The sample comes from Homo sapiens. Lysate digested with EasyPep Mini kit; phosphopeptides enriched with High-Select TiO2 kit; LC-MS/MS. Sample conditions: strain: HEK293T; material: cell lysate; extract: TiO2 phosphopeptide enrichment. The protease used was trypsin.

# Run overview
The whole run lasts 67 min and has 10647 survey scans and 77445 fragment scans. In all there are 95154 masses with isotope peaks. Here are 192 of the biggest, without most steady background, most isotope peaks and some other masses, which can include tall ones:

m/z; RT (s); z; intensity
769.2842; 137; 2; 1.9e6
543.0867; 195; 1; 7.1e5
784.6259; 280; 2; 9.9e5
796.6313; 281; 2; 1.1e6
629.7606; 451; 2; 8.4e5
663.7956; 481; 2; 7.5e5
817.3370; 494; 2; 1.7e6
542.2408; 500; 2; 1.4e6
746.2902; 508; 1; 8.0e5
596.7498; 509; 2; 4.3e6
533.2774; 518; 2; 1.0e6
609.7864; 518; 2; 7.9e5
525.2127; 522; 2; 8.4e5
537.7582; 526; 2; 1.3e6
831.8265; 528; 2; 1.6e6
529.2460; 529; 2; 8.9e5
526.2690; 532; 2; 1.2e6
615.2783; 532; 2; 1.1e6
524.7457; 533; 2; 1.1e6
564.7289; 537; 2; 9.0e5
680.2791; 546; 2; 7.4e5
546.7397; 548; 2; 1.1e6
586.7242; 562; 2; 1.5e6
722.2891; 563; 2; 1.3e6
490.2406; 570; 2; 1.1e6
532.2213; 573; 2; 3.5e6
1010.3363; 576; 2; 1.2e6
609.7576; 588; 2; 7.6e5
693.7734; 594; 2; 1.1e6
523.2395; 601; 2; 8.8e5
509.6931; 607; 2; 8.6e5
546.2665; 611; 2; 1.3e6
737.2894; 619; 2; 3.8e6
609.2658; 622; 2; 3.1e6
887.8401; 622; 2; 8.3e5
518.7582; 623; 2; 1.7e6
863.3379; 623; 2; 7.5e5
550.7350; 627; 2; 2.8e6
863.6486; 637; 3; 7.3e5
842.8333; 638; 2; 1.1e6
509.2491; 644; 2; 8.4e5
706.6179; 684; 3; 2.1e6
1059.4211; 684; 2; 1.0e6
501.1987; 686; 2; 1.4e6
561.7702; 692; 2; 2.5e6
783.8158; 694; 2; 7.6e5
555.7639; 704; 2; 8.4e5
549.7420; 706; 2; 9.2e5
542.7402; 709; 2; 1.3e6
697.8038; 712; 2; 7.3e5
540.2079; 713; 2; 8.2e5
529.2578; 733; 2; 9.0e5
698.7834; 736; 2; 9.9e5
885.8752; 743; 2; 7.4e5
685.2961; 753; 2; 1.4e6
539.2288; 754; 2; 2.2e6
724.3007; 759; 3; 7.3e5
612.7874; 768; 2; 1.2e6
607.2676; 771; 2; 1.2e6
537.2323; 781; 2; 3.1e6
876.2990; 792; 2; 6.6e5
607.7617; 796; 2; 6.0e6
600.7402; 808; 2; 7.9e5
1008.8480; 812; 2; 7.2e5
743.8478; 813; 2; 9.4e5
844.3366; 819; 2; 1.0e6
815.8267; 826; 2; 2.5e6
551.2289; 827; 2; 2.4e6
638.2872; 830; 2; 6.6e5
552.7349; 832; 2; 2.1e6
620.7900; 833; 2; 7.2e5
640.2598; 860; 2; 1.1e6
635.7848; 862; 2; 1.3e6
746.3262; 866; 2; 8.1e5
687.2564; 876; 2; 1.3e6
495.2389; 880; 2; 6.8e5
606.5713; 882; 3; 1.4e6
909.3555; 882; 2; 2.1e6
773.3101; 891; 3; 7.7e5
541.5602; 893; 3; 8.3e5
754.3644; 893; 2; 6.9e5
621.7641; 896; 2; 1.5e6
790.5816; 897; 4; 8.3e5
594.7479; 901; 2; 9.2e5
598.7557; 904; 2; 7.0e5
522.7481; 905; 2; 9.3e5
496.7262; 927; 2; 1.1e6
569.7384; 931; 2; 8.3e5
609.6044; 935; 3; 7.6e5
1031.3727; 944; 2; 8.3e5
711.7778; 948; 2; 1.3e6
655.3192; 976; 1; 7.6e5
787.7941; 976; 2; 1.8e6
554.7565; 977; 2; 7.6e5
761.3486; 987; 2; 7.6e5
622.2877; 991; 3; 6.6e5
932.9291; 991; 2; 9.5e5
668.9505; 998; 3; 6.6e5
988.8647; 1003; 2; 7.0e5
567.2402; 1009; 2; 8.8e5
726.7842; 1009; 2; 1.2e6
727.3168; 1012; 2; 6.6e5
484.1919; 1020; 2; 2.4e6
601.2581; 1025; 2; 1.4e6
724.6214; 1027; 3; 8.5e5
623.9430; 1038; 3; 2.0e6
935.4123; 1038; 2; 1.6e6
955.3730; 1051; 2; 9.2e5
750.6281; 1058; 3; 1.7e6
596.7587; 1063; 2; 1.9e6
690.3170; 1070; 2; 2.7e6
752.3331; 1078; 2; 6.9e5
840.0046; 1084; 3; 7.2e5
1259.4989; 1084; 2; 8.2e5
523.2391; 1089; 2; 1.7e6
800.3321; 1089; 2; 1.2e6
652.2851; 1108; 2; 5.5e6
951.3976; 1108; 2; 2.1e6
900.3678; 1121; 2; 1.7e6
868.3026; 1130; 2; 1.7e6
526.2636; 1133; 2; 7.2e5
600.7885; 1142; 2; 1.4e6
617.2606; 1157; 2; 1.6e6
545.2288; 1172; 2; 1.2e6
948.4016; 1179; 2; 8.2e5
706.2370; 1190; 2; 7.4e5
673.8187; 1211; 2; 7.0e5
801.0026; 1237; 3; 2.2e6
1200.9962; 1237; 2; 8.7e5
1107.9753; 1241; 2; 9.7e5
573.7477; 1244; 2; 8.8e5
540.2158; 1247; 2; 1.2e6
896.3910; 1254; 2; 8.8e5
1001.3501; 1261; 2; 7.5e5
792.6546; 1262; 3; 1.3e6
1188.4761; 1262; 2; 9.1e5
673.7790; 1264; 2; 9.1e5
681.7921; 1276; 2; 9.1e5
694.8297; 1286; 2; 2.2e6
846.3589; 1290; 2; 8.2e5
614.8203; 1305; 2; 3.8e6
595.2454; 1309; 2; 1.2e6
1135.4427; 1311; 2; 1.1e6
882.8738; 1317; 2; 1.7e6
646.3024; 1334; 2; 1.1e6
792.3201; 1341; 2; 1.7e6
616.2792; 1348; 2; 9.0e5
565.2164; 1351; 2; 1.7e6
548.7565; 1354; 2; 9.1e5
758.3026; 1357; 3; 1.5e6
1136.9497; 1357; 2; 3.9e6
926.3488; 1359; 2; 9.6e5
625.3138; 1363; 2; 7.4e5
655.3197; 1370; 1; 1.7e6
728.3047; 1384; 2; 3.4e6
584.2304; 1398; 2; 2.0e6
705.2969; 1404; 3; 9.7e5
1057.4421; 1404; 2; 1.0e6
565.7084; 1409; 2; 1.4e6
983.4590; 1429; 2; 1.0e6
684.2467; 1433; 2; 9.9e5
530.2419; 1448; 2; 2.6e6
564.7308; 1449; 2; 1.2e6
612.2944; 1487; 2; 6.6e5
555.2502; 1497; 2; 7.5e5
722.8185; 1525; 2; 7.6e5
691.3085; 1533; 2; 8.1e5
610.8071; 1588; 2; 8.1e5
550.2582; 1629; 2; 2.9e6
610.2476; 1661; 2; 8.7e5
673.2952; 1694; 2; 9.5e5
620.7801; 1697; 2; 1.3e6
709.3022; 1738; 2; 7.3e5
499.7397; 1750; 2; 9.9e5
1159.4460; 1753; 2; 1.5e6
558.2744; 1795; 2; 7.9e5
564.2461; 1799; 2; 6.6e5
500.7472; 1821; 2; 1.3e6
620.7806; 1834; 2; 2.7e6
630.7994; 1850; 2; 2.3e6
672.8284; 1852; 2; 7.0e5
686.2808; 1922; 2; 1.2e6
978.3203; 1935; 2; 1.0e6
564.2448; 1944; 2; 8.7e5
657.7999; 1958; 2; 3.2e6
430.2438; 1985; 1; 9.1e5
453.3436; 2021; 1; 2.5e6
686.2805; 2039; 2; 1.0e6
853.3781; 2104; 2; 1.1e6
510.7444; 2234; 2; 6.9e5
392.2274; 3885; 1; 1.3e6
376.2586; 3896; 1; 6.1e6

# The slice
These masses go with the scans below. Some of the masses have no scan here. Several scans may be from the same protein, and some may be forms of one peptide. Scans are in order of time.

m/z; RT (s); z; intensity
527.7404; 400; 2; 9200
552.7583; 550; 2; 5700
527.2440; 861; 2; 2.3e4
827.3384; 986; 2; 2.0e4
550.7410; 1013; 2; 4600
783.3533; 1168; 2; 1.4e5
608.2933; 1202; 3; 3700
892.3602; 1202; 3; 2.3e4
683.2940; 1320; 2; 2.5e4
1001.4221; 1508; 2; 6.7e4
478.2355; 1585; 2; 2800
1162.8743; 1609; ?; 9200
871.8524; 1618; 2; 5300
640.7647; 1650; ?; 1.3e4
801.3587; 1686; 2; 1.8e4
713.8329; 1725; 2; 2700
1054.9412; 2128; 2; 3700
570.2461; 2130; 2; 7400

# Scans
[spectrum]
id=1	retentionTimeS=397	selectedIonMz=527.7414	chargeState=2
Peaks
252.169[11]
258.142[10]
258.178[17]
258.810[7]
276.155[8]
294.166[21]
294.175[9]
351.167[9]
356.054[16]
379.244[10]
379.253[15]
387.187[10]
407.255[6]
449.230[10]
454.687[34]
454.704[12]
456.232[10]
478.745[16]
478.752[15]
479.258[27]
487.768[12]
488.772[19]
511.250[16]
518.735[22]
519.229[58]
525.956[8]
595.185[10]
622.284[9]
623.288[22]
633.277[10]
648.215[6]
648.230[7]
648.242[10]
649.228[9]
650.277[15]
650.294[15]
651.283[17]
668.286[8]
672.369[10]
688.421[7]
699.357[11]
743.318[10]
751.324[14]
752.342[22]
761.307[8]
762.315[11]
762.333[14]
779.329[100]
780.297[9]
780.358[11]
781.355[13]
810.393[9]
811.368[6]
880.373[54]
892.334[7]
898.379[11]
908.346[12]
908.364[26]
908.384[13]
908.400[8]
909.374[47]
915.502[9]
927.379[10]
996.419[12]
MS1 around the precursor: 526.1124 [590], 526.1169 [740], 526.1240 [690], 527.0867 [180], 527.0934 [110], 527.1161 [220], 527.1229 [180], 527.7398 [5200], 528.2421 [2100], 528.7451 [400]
Fragment annotation: 258.142 is y2-H2O, 276.155 is y2, 294.166 is b2, 379.253 is a3, 387.187 is y3-H2O, 407.255 is b3, 454.687 is b6²⁺, 478.752 is parent-H3PO4²⁺, 518.735 is parent-H2O²⁺, 519.229 is parent-NH3²⁺, 622.284 is a4, 648.230 is y4, 650.277 is b4, 751.324 is a5, 761.307 is y5, 779.329 is b5, 880.373 is y6-H2O, 898.379 is y6, 908.364 is b6
What it could be:
#1 RHLY[Phospho]EEK, high, 99%
Protein: Histone-lysine N-methyltransferase SETD2 (SETD2, Q9BYW2)

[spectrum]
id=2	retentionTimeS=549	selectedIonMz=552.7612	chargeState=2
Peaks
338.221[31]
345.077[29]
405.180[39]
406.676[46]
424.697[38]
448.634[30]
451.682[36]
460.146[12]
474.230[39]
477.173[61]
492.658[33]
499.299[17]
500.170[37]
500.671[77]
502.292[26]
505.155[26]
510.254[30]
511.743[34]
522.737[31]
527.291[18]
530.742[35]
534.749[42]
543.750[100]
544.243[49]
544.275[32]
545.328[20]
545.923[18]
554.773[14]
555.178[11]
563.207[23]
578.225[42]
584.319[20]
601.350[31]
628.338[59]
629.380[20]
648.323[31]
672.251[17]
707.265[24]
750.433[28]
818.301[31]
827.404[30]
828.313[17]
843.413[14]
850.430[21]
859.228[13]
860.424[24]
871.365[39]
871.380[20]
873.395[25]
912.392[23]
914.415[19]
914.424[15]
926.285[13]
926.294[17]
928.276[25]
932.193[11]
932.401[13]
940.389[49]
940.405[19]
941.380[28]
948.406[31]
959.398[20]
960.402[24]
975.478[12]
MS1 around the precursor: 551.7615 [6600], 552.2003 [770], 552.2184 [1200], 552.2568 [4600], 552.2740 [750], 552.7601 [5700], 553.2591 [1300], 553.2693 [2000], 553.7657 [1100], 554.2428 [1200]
Fragment annotation: 460.146 is y3-NH3, 477.173 is y3, 499.299 is a4, 527.291 is b4, 543.750 is parent-H2O²⁺, 544.243 is parent-NH3²⁺, 578.225 is y4, 628.338 is b5, 707.265 is y5, 818.301 is y6-NH3, 871.365 is b6, 940.389 is b7-H2O, 941.380 is b7-NH3, 948.406 is y7
What it could be:
#1 RLQETY[Phospho]SK, high, 99%
Protein: Centrosome-associated protein 350 (CEP350, Q5VT06)

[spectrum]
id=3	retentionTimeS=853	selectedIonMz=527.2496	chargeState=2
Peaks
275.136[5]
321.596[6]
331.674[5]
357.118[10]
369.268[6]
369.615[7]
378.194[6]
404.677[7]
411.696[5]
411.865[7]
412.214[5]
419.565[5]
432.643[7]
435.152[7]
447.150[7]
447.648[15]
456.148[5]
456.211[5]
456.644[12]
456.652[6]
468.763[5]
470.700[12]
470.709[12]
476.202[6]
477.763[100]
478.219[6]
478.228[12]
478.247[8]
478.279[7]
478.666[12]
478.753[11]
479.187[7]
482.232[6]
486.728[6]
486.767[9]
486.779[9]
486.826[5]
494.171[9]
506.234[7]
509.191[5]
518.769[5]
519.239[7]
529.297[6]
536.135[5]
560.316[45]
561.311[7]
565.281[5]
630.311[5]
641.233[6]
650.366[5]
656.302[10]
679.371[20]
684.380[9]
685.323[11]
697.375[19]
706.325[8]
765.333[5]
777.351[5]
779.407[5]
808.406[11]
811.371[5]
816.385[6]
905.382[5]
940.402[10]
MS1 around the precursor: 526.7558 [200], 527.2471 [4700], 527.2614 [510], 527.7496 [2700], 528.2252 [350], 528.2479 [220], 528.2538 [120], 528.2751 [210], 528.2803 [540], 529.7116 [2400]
Fragment annotation: 357.118 is b2, 470.709 is y7²⁺, 560.316 is y5, 679.371 is y6-H2O, 697.375 is y6, 765.333 is b6, 940.402 is y7
What it could be:
#1 LY[Phospho]HSALNR, high, 99%
Protein: Cilia- and flagella-associated protein 97 (CFAP97, Q9P2B7)

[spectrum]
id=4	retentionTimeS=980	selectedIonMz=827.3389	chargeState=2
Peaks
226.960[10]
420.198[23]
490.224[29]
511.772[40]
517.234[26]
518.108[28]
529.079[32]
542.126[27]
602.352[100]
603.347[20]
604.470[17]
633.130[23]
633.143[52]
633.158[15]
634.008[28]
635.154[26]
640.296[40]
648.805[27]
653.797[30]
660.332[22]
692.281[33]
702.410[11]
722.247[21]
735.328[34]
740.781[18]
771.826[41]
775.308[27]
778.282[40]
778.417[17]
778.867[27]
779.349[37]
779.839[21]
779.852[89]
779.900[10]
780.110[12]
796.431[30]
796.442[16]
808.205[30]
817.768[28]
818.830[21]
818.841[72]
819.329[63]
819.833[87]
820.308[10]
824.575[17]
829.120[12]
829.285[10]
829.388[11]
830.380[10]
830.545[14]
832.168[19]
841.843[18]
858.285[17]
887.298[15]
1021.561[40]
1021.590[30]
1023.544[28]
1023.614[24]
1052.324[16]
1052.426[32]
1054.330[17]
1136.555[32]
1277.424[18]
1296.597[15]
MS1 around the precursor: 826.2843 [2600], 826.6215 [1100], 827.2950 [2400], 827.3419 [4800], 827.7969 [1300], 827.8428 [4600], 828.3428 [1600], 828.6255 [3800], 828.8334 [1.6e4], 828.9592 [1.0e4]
Fragment annotation: 420.198 is int PQGH, 518.108 is b3, 602.352 is y6, 633.143 is b4, 640.296 is y12-NH3²⁺, 648.805 is y12²⁺, 778.417 is y8-H2O, 796.431 is y8, 818.830 is parent-NH3²⁺, 1021.561 is y10, 1052.324 is b8, 1136.555 is y11, 1296.597 is y12
What it could be:
#1 NY[Phospho]C[Carbamidomethyl]DPQGHPSTGLK, fairly high, 90%
Protein: Nibrin (NBN, O60934)

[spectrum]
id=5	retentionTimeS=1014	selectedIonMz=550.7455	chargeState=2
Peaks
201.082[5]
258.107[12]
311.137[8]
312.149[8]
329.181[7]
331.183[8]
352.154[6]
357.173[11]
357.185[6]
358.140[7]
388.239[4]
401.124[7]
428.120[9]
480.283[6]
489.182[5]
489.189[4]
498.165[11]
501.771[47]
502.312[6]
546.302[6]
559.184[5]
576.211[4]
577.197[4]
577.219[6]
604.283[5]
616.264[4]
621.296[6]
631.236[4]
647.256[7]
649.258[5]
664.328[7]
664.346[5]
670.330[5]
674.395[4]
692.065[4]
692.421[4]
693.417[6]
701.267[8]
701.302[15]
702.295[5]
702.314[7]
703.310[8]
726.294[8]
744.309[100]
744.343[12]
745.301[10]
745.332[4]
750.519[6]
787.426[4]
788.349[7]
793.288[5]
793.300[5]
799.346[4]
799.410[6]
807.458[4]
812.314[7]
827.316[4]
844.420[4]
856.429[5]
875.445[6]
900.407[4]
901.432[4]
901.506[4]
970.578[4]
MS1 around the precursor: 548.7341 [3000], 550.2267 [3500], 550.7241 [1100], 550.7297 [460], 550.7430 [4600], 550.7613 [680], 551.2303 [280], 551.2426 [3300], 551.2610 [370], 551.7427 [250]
Fragment annotation: 258.107 is b3, 329.181 is a4, 357.173 is b4, 401.124 is y2-NH3, 489.189 is y3, 559.184 is y4-NH3, 576.211 is y4, 647.256 is y5, 726.294 is y6-H2O, 744.309 is y6, 900.407 is y8
What it could be:
#1 AEGVPASAY[Phospho]R, high, 99%
Protein: Spermatogenesis-associated protein 2-like protein (SPATA2L, Q8IUW3)

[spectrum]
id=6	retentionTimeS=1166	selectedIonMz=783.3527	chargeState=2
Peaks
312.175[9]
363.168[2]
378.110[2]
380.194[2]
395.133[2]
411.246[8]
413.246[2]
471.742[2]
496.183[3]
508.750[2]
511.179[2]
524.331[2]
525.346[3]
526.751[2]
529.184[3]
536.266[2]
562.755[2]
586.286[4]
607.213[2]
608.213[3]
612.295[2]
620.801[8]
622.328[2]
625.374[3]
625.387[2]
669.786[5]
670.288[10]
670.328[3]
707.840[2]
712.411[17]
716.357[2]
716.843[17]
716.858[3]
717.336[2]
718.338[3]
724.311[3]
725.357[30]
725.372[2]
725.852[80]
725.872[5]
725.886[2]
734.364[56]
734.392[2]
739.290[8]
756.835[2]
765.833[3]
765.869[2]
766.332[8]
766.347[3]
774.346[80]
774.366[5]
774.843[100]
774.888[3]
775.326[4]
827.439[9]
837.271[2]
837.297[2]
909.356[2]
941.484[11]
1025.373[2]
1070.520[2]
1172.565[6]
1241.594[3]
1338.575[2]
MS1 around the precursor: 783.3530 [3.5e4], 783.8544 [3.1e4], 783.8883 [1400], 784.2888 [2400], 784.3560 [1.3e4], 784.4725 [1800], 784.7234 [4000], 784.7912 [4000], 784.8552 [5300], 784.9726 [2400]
Fragment annotation: 312.175 is y2, 378.110 is b3-NH3, 395.133 is b3, 411.246 is y3, 496.183 is b4, 524.331 is y4, 526.751 is y9-H2O²⁺, 586.286 is y10²⁺, 607.213 is b5-H2O, 620.801 is y11-H3PO4²⁺, 625.374 is y5, 669.786 is y11²⁺, 670.328 is y12-H3PO4²⁺, 712.411 is y6, 734.364 is parent-H3PO4²⁺, 774.346 is parent-H2O²⁺, 774.843 is parent-NH3²⁺, 827.439 is y7, 837.271 is b7-NH3, 941.484 is y8, 1070.520 is y9, 1338.575 is y11
What it could be:
#1 QVS[Phospho]TENDSTLVHR, high, 99%
Protein: E3 ubiquitin-protein ligase MYCBP2 (MYCBP2, O75592)

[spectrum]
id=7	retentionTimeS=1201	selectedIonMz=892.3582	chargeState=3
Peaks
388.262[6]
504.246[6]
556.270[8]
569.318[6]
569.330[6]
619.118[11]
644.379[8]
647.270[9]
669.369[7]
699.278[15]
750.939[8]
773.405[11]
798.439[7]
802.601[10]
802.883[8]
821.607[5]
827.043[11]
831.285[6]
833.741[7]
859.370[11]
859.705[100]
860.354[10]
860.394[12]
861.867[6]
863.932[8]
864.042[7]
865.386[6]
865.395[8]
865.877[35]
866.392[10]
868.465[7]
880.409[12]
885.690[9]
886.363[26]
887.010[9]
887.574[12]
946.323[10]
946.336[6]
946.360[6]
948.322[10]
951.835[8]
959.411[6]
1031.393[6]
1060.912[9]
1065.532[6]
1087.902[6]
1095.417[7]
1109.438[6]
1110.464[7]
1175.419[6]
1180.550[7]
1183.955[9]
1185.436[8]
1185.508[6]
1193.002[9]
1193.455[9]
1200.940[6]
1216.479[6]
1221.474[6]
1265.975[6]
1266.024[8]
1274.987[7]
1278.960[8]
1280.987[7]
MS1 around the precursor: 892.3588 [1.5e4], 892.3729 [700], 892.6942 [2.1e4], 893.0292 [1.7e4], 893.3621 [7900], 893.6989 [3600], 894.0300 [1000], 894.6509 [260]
Fragment annotation: 388.262 is y3, 644.379 is y5, 699.278 is b11-H3PO4²⁺, 773.405 is y6, 831.285 is b6, 859.705 is parent-H3PO4³⁺, 865.386 is y13²⁺, 886.363 is parent-H2O³⁺, 946.323 is b7, 951.835 is b14²⁺, 1031.393 is b16-H3PO4²⁺, 1065.532 is y8, 1095.417 is b17-H3PO4²⁺, 1180.550 is y9, 1200.940 is b18²⁺
What it could be:
#1 KY[Phospho]QEDSDPERS[Phospho]DYEEQQLQK, medium, 65%
#2 KYQEDS[Phospho]DPERS[Phospho]DYEEQQLQK, very low, 20%
Too few site-determining ions to place the modification firmly.
Protein: RNA demethylase ALKBH5 (ALKBH5, Q6P6C2)

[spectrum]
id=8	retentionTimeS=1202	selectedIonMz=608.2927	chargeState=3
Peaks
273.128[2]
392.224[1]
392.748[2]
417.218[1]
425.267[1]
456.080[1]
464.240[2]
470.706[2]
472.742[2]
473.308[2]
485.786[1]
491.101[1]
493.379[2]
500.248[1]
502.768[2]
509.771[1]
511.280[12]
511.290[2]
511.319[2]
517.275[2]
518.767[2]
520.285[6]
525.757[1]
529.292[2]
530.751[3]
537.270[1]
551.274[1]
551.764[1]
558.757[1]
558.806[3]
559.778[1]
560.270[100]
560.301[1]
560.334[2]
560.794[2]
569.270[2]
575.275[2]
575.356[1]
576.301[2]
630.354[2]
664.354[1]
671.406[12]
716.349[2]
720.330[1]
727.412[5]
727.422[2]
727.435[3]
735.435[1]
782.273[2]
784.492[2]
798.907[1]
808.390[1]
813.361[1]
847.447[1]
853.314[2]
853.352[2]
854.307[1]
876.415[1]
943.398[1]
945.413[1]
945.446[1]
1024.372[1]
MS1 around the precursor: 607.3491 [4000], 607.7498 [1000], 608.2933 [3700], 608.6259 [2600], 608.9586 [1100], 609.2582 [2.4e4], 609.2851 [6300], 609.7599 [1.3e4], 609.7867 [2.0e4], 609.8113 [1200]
Fragment annotation: 392.748 is y7²⁺, 473.308 is y4, 485.786 is y9²⁺, 671.406 is y6, 782.273 is b6, 784.492 is y7, 853.314 is b7
What it could be:
#1 RS[Phospho]AEEEAADLPTKPTK, fairly high, 90%
Protein: PEST proteolytic signal-containing nuclear protein (PCNP, Q8WW12)

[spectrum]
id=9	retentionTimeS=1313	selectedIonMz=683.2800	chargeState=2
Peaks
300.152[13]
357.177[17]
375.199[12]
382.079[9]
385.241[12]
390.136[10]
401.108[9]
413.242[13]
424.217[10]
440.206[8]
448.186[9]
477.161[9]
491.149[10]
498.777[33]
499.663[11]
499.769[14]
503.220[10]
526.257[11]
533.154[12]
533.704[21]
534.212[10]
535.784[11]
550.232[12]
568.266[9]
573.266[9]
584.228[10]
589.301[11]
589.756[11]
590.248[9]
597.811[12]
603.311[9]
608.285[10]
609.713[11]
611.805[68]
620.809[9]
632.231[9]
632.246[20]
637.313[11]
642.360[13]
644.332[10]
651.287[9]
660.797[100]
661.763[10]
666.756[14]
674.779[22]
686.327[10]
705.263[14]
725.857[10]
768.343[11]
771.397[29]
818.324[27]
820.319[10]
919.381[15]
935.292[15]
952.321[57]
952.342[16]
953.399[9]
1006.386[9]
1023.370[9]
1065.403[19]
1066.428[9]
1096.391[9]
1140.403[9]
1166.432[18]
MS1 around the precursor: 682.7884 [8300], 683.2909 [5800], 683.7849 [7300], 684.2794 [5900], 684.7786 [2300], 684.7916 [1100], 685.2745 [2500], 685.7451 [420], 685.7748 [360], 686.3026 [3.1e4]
Fragment annotation: 300.152 is b3, 375.199 is y3, 413.242 is b4, 573.266 is b5, 589.756 is y9²⁺, 705.263 is y5, 935.292 is y7-NH3, 952.321 is y7, 1065.403 is y8
What it could be:
#1 GELLC[Carbamidomethyl]SY[Phospho]SNNK at M+1, medium, 75%
Protein: Calpain-7 (CAPN7, Q9Y6W3), if the peptide is right

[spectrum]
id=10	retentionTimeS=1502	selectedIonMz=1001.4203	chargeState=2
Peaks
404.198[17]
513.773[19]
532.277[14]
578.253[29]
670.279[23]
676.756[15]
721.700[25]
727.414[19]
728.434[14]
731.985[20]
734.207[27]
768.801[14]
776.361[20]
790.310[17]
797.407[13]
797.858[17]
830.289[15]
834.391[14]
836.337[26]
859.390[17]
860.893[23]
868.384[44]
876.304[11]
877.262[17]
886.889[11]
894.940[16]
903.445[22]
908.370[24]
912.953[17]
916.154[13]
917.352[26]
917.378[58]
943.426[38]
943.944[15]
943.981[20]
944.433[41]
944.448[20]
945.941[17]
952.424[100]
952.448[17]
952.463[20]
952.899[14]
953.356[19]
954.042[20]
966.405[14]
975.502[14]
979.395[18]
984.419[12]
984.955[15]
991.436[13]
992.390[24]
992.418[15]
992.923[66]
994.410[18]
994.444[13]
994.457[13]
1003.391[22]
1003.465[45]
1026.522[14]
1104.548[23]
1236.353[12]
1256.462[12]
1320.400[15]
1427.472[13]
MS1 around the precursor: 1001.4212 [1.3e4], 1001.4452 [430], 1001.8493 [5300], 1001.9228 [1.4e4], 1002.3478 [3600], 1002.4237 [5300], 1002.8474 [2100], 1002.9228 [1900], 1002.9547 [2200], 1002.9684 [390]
Fragment annotation: 513.773 is y9²⁺, 727.414 is y6, 776.361 is y14²⁺, 868.384 is y16-H3PO4²⁺, 908.370 is y16-H2O²⁺, 917.378 is y16²⁺, 952.424 is parent-H3PO4²⁺, 992.418 is parent-H2O²⁺, 992.923 is parent-NH3²⁺, 1026.522 is y9
What it could be:
#1 APS[Phospho]DSSLGT[Phospho]PSDGRPELR, very low, 30%
#2 APS[Phospho]DSSLGTPS[Phospho]DGRPELR, very low, 15%
#3 APS[Phospho]DS[Phospho]SLGTPSDGRPELR, very low, 5%
#4 APS[Phospho]DSS[Phospho]LGTPSDGRPELR, very low, 5%
Too few site-determining ions to place the modification firmly.
Protein: Cdc42-interacting protein 4 (TRIP10, Q15642), if the peptide is right

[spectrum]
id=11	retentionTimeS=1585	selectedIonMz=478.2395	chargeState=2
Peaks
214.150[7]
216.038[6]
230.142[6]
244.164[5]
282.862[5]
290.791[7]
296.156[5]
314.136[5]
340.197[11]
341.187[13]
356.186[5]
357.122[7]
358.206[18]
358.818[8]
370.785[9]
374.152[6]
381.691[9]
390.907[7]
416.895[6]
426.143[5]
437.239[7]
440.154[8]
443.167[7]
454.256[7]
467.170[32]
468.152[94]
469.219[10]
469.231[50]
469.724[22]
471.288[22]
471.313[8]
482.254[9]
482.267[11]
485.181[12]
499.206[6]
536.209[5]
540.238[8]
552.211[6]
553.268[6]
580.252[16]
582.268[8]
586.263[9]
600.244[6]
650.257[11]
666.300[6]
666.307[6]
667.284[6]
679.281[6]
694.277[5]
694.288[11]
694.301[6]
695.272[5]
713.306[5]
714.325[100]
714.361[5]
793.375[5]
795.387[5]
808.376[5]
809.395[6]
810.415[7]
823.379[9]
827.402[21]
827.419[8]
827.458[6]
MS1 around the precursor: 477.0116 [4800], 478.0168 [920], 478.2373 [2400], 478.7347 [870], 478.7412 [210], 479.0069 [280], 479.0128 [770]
Fragment annotation: 214.150 is a2, 244.164 is y2, 340.197 is y3-H2O, 358.206 is y3, 454.256 is y4-NH3, 467.170 is b3-H2O, 468.152 is b3-NH3, 469.231 is parent-H2O²⁺, 469.724 is parent-NH3²⁺, 471.288 is y4, 485.181 is b3, 580.252 is b4-H2O, 694.301 is b5-H2O, 695.272 is b5-NH3, 714.325 is y5, 827.402 is y6
What it could be:
#1 QLY[Phospho]LNPK, high, 99%
Protein: Condensin complex subunit 1 (NCAPD2, Q15021)

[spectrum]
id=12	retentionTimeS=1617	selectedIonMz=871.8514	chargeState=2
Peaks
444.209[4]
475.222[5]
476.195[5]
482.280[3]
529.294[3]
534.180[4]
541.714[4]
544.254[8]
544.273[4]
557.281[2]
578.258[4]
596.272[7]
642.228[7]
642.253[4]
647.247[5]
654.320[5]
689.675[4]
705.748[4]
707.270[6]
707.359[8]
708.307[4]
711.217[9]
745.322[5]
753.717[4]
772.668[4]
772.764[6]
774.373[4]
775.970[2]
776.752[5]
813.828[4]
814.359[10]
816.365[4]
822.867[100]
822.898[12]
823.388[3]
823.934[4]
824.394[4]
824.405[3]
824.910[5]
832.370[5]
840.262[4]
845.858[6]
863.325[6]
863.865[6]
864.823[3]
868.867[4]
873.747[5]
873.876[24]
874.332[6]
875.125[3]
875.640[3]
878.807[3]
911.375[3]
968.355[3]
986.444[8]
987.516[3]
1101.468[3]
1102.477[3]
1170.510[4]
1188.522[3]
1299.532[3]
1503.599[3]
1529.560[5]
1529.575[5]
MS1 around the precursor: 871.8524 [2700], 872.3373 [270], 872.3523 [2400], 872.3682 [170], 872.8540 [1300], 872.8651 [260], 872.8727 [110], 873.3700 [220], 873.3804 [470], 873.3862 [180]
Fragment annotation: 475.222 is y4, 642.228 is y5, 822.867 is parent-H3PO4²⁺, 863.325 is parent-NH3²⁺, 986.444 is b8, 1101.468 is b9, 1102.477 is b9 iso1, 1299.532 is b11-H3PO4, 1529.575 is y12
What it could be:
#1 RGPGLY[Phospho]YVDS[Phospho]EGNR, low, 45%
#2 RGPGLYY[Phospho]VDS[Phospho]EGNR, low, 45%
Too few site-determining ions to place the modification firmly.
Protein: Proteasome subunit beta type-5 (PSMB5, P28074)

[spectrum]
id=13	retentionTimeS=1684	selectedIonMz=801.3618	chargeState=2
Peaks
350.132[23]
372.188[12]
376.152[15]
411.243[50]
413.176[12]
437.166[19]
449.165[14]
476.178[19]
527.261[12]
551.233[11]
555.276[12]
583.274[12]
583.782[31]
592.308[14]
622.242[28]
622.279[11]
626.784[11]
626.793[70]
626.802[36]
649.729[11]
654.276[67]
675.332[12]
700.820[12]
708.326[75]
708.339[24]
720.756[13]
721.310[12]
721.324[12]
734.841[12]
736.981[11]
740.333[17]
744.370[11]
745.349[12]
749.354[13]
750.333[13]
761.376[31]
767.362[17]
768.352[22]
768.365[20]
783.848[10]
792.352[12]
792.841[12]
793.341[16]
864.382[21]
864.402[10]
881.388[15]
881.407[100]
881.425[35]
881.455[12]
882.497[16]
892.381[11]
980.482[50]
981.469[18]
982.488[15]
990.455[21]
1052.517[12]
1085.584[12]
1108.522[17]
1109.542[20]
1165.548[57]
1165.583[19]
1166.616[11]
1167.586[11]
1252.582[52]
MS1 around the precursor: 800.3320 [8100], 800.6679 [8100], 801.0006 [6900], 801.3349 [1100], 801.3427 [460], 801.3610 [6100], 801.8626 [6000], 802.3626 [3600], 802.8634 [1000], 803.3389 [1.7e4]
Fragment annotation: 350.132 is b3, 411.243 is y3, 437.166 is b4, 476.178 is b5-H2O, 583.274 is y10²⁺, 622.242 is b7, 626.793 is y11²⁺, 654.276 is y4, 708.326 is y12²⁺, 721.310 is b8, 734.841 is y13-H2O²⁺, 750.333 is y5-NH3, 767.362 is y5, 792.352 is parent-H2O²⁺, 792.841 is parent-NH3²⁺, 793.341 is parent-NH3²⁺ iso1, 864.382 is y6-NH3, 881.407 is y6, 980.482 is y7, 1108.522 is y9, 1165.548 is y10, 1252.582 is y11
What it could be:
#1 DAYSGGAVNLY[Phospho]HVR, high, 99%
Protein: Proteasome subunit beta type-5 (PSMB5, P28074)

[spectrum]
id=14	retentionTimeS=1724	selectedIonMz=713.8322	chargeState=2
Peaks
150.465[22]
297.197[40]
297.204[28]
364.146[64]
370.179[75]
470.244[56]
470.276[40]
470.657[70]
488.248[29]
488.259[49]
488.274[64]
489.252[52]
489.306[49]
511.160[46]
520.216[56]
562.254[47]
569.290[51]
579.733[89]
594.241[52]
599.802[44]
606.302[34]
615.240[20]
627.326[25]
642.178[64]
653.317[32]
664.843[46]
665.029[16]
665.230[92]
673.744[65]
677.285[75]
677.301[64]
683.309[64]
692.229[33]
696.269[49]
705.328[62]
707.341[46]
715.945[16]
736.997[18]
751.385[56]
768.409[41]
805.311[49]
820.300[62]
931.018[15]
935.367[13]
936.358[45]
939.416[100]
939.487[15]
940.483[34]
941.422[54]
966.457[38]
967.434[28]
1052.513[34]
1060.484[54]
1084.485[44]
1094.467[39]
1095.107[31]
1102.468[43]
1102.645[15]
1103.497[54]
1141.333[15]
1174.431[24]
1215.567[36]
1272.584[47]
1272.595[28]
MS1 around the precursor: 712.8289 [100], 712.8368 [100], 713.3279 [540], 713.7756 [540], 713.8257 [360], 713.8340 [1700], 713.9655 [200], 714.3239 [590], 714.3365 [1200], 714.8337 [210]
Fragment annotation: 470.244 is b5-H2O, 488.248 is b5, 562.254 is y5, 677.285 is y6, 705.328 is parent-NH3²⁺, 939.416 is y8, 1084.485 is y9-H2O, 1102.468 is y9, 1215.567 is y10, 1272.584 is y11
What it could be:
#1 GPGLYYVDSEGNR, high, 99%
Protein: Proteasome subunit beta type-5 (PSMB5, P28074)

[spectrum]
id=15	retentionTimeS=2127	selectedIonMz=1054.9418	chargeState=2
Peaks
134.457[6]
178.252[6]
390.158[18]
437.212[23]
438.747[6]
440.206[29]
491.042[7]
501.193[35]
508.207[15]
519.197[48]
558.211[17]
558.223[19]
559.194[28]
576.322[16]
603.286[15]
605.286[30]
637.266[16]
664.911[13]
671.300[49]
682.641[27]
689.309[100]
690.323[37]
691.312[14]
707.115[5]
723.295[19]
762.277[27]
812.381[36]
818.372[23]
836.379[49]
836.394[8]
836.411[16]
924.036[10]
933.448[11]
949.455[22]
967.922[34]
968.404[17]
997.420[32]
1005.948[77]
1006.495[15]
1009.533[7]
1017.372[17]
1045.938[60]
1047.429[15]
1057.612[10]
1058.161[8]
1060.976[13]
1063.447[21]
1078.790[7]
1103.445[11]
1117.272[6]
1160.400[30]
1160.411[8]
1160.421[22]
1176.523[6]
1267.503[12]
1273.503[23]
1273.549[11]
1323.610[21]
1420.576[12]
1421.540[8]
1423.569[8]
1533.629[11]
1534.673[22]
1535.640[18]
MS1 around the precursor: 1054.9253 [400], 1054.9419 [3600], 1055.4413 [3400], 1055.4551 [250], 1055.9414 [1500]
Fragment annotation: 390.158 is b4, 501.193 is b5-H2O, 519.197 is b5, 558.211 is b6-H2O, 559.194 is b6-NH3, 605.286 is y5, 671.300 is b7-H2O, 689.309 is b7, 818.372 is b8-H2O, 836.379 is b8, 949.455 is b9, 967.922 is y17²⁺, 1005.948 is parent-H3PO4²⁺, 1006.495 is b10, 1045.938 is parent-H2O²⁺, 1160.411 is y10, 1273.503 is y11, 1420.576 is y12, 1533.629 is y13, 1535.640 is b15-H3PO4
What it could be:
#1 SSQSEGIFLGSES[Phospho]DEDSVR, low, 50%
#2 SSQSEGIFLGS[Phospho]ESDEDSVR, low, 45%
Too few site-determining ions to place the modification firmly.
Protein: Histone-lysine N-methyltransferase SETD2 (SETD2, Q9BYW2)

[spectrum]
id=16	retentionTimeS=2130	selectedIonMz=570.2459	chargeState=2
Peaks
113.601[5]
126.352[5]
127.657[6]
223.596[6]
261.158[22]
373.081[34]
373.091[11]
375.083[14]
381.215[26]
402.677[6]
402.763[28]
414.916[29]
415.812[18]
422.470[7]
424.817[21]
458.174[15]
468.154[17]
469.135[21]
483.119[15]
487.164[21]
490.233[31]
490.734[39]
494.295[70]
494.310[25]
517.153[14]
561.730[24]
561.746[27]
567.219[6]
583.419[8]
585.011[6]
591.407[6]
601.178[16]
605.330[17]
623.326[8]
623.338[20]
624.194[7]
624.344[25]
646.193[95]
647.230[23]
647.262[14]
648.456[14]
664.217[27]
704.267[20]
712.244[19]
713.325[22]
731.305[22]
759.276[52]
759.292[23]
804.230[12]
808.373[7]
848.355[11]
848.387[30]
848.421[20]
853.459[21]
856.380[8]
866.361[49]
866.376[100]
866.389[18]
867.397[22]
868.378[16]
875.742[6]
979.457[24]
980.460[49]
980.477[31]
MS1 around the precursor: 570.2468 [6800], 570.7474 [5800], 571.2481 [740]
Fragment annotation: 381.215 is y3, 490.233 is y7²⁺, 494.295 is y4, 517.153 is b3, 561.730 is parent-NH3²⁺, 605.330 is y5-H2O, 623.338 is y5, 646.193 is b4, 759.276 is b5, 848.355 is y6-H2O, 866.376 is y6, 979.457 is y7
What it could be:
#1 C[Carbamidomethyl]IY[Phospho]EIFSK, high, 99%
Protein: G/T mismatch-specific thymine DNA glycosylase (TDG, Q13569)

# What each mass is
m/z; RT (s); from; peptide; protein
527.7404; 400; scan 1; RHLY[Phospho]EEK; SETD2
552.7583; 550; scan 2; RLQETY[Phospho]SK; CEP350
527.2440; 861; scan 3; LY[Phospho]HSALNR; CFAP97
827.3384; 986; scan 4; NY[Phospho]C[Carbamidomethyl]DPQGHPSTGLK; NBN
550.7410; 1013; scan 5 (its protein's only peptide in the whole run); AEGVPASAY[Phospho]R; SPATA2L (rests on one peptide)
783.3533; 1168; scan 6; QVS[Phospho]TENDSTLVHR; MYCBP2
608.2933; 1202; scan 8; RS[Phospho]AEEEAADLPTKPTK; PCNP
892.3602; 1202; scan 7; KY[Phospho]QEDSDPERS[Phospho]DYEEQQLQK (site uncertain); ALKBH5
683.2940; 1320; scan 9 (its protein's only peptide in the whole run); GELLC[Carbamidomethyl]SY[Phospho]SNNK at M+1 (uncertain); CAPN7, if the peptide is right (rests on one peptide)
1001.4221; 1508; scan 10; APS[Phospho]DSSLGT[Phospho]PSDGRPELR (only a guess); TRIP10, if the peptide is right
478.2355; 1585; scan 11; QLY[Phospho]LNPK; NCAPD2
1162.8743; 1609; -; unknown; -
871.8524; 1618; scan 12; RGPGLY[Phospho]YVDS[Phospho]EGNR (site uncertain); PSMB5
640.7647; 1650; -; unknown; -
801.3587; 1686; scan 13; DAYSGGAVNLY[Phospho]HVR; PSMB5
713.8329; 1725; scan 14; GPGLYYVDSEGNR; PSMB5
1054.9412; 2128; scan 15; SSQSEGIFLGSES[Phospho]DEDSVR (site uncertain); SETD2
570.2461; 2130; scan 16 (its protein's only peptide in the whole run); C[Carbamidomethyl]IY[Phospho]EIFSK; TDG (rests on one peptide)

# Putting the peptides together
- Scans 1 and 15: 2 peptides of Histone-lysine N-methyltransferase SETD2 (SETD2, Q9BYW2). These scans cover residues 311-329 and 1110-1116 of its 2564 residues.
- Scans 12, 13 and 14: 3 peptides of Proteasome subunit beta type-5 (PSMB5, P28074). These scans cover residues 166-179 and 226-239 of its 263 residues.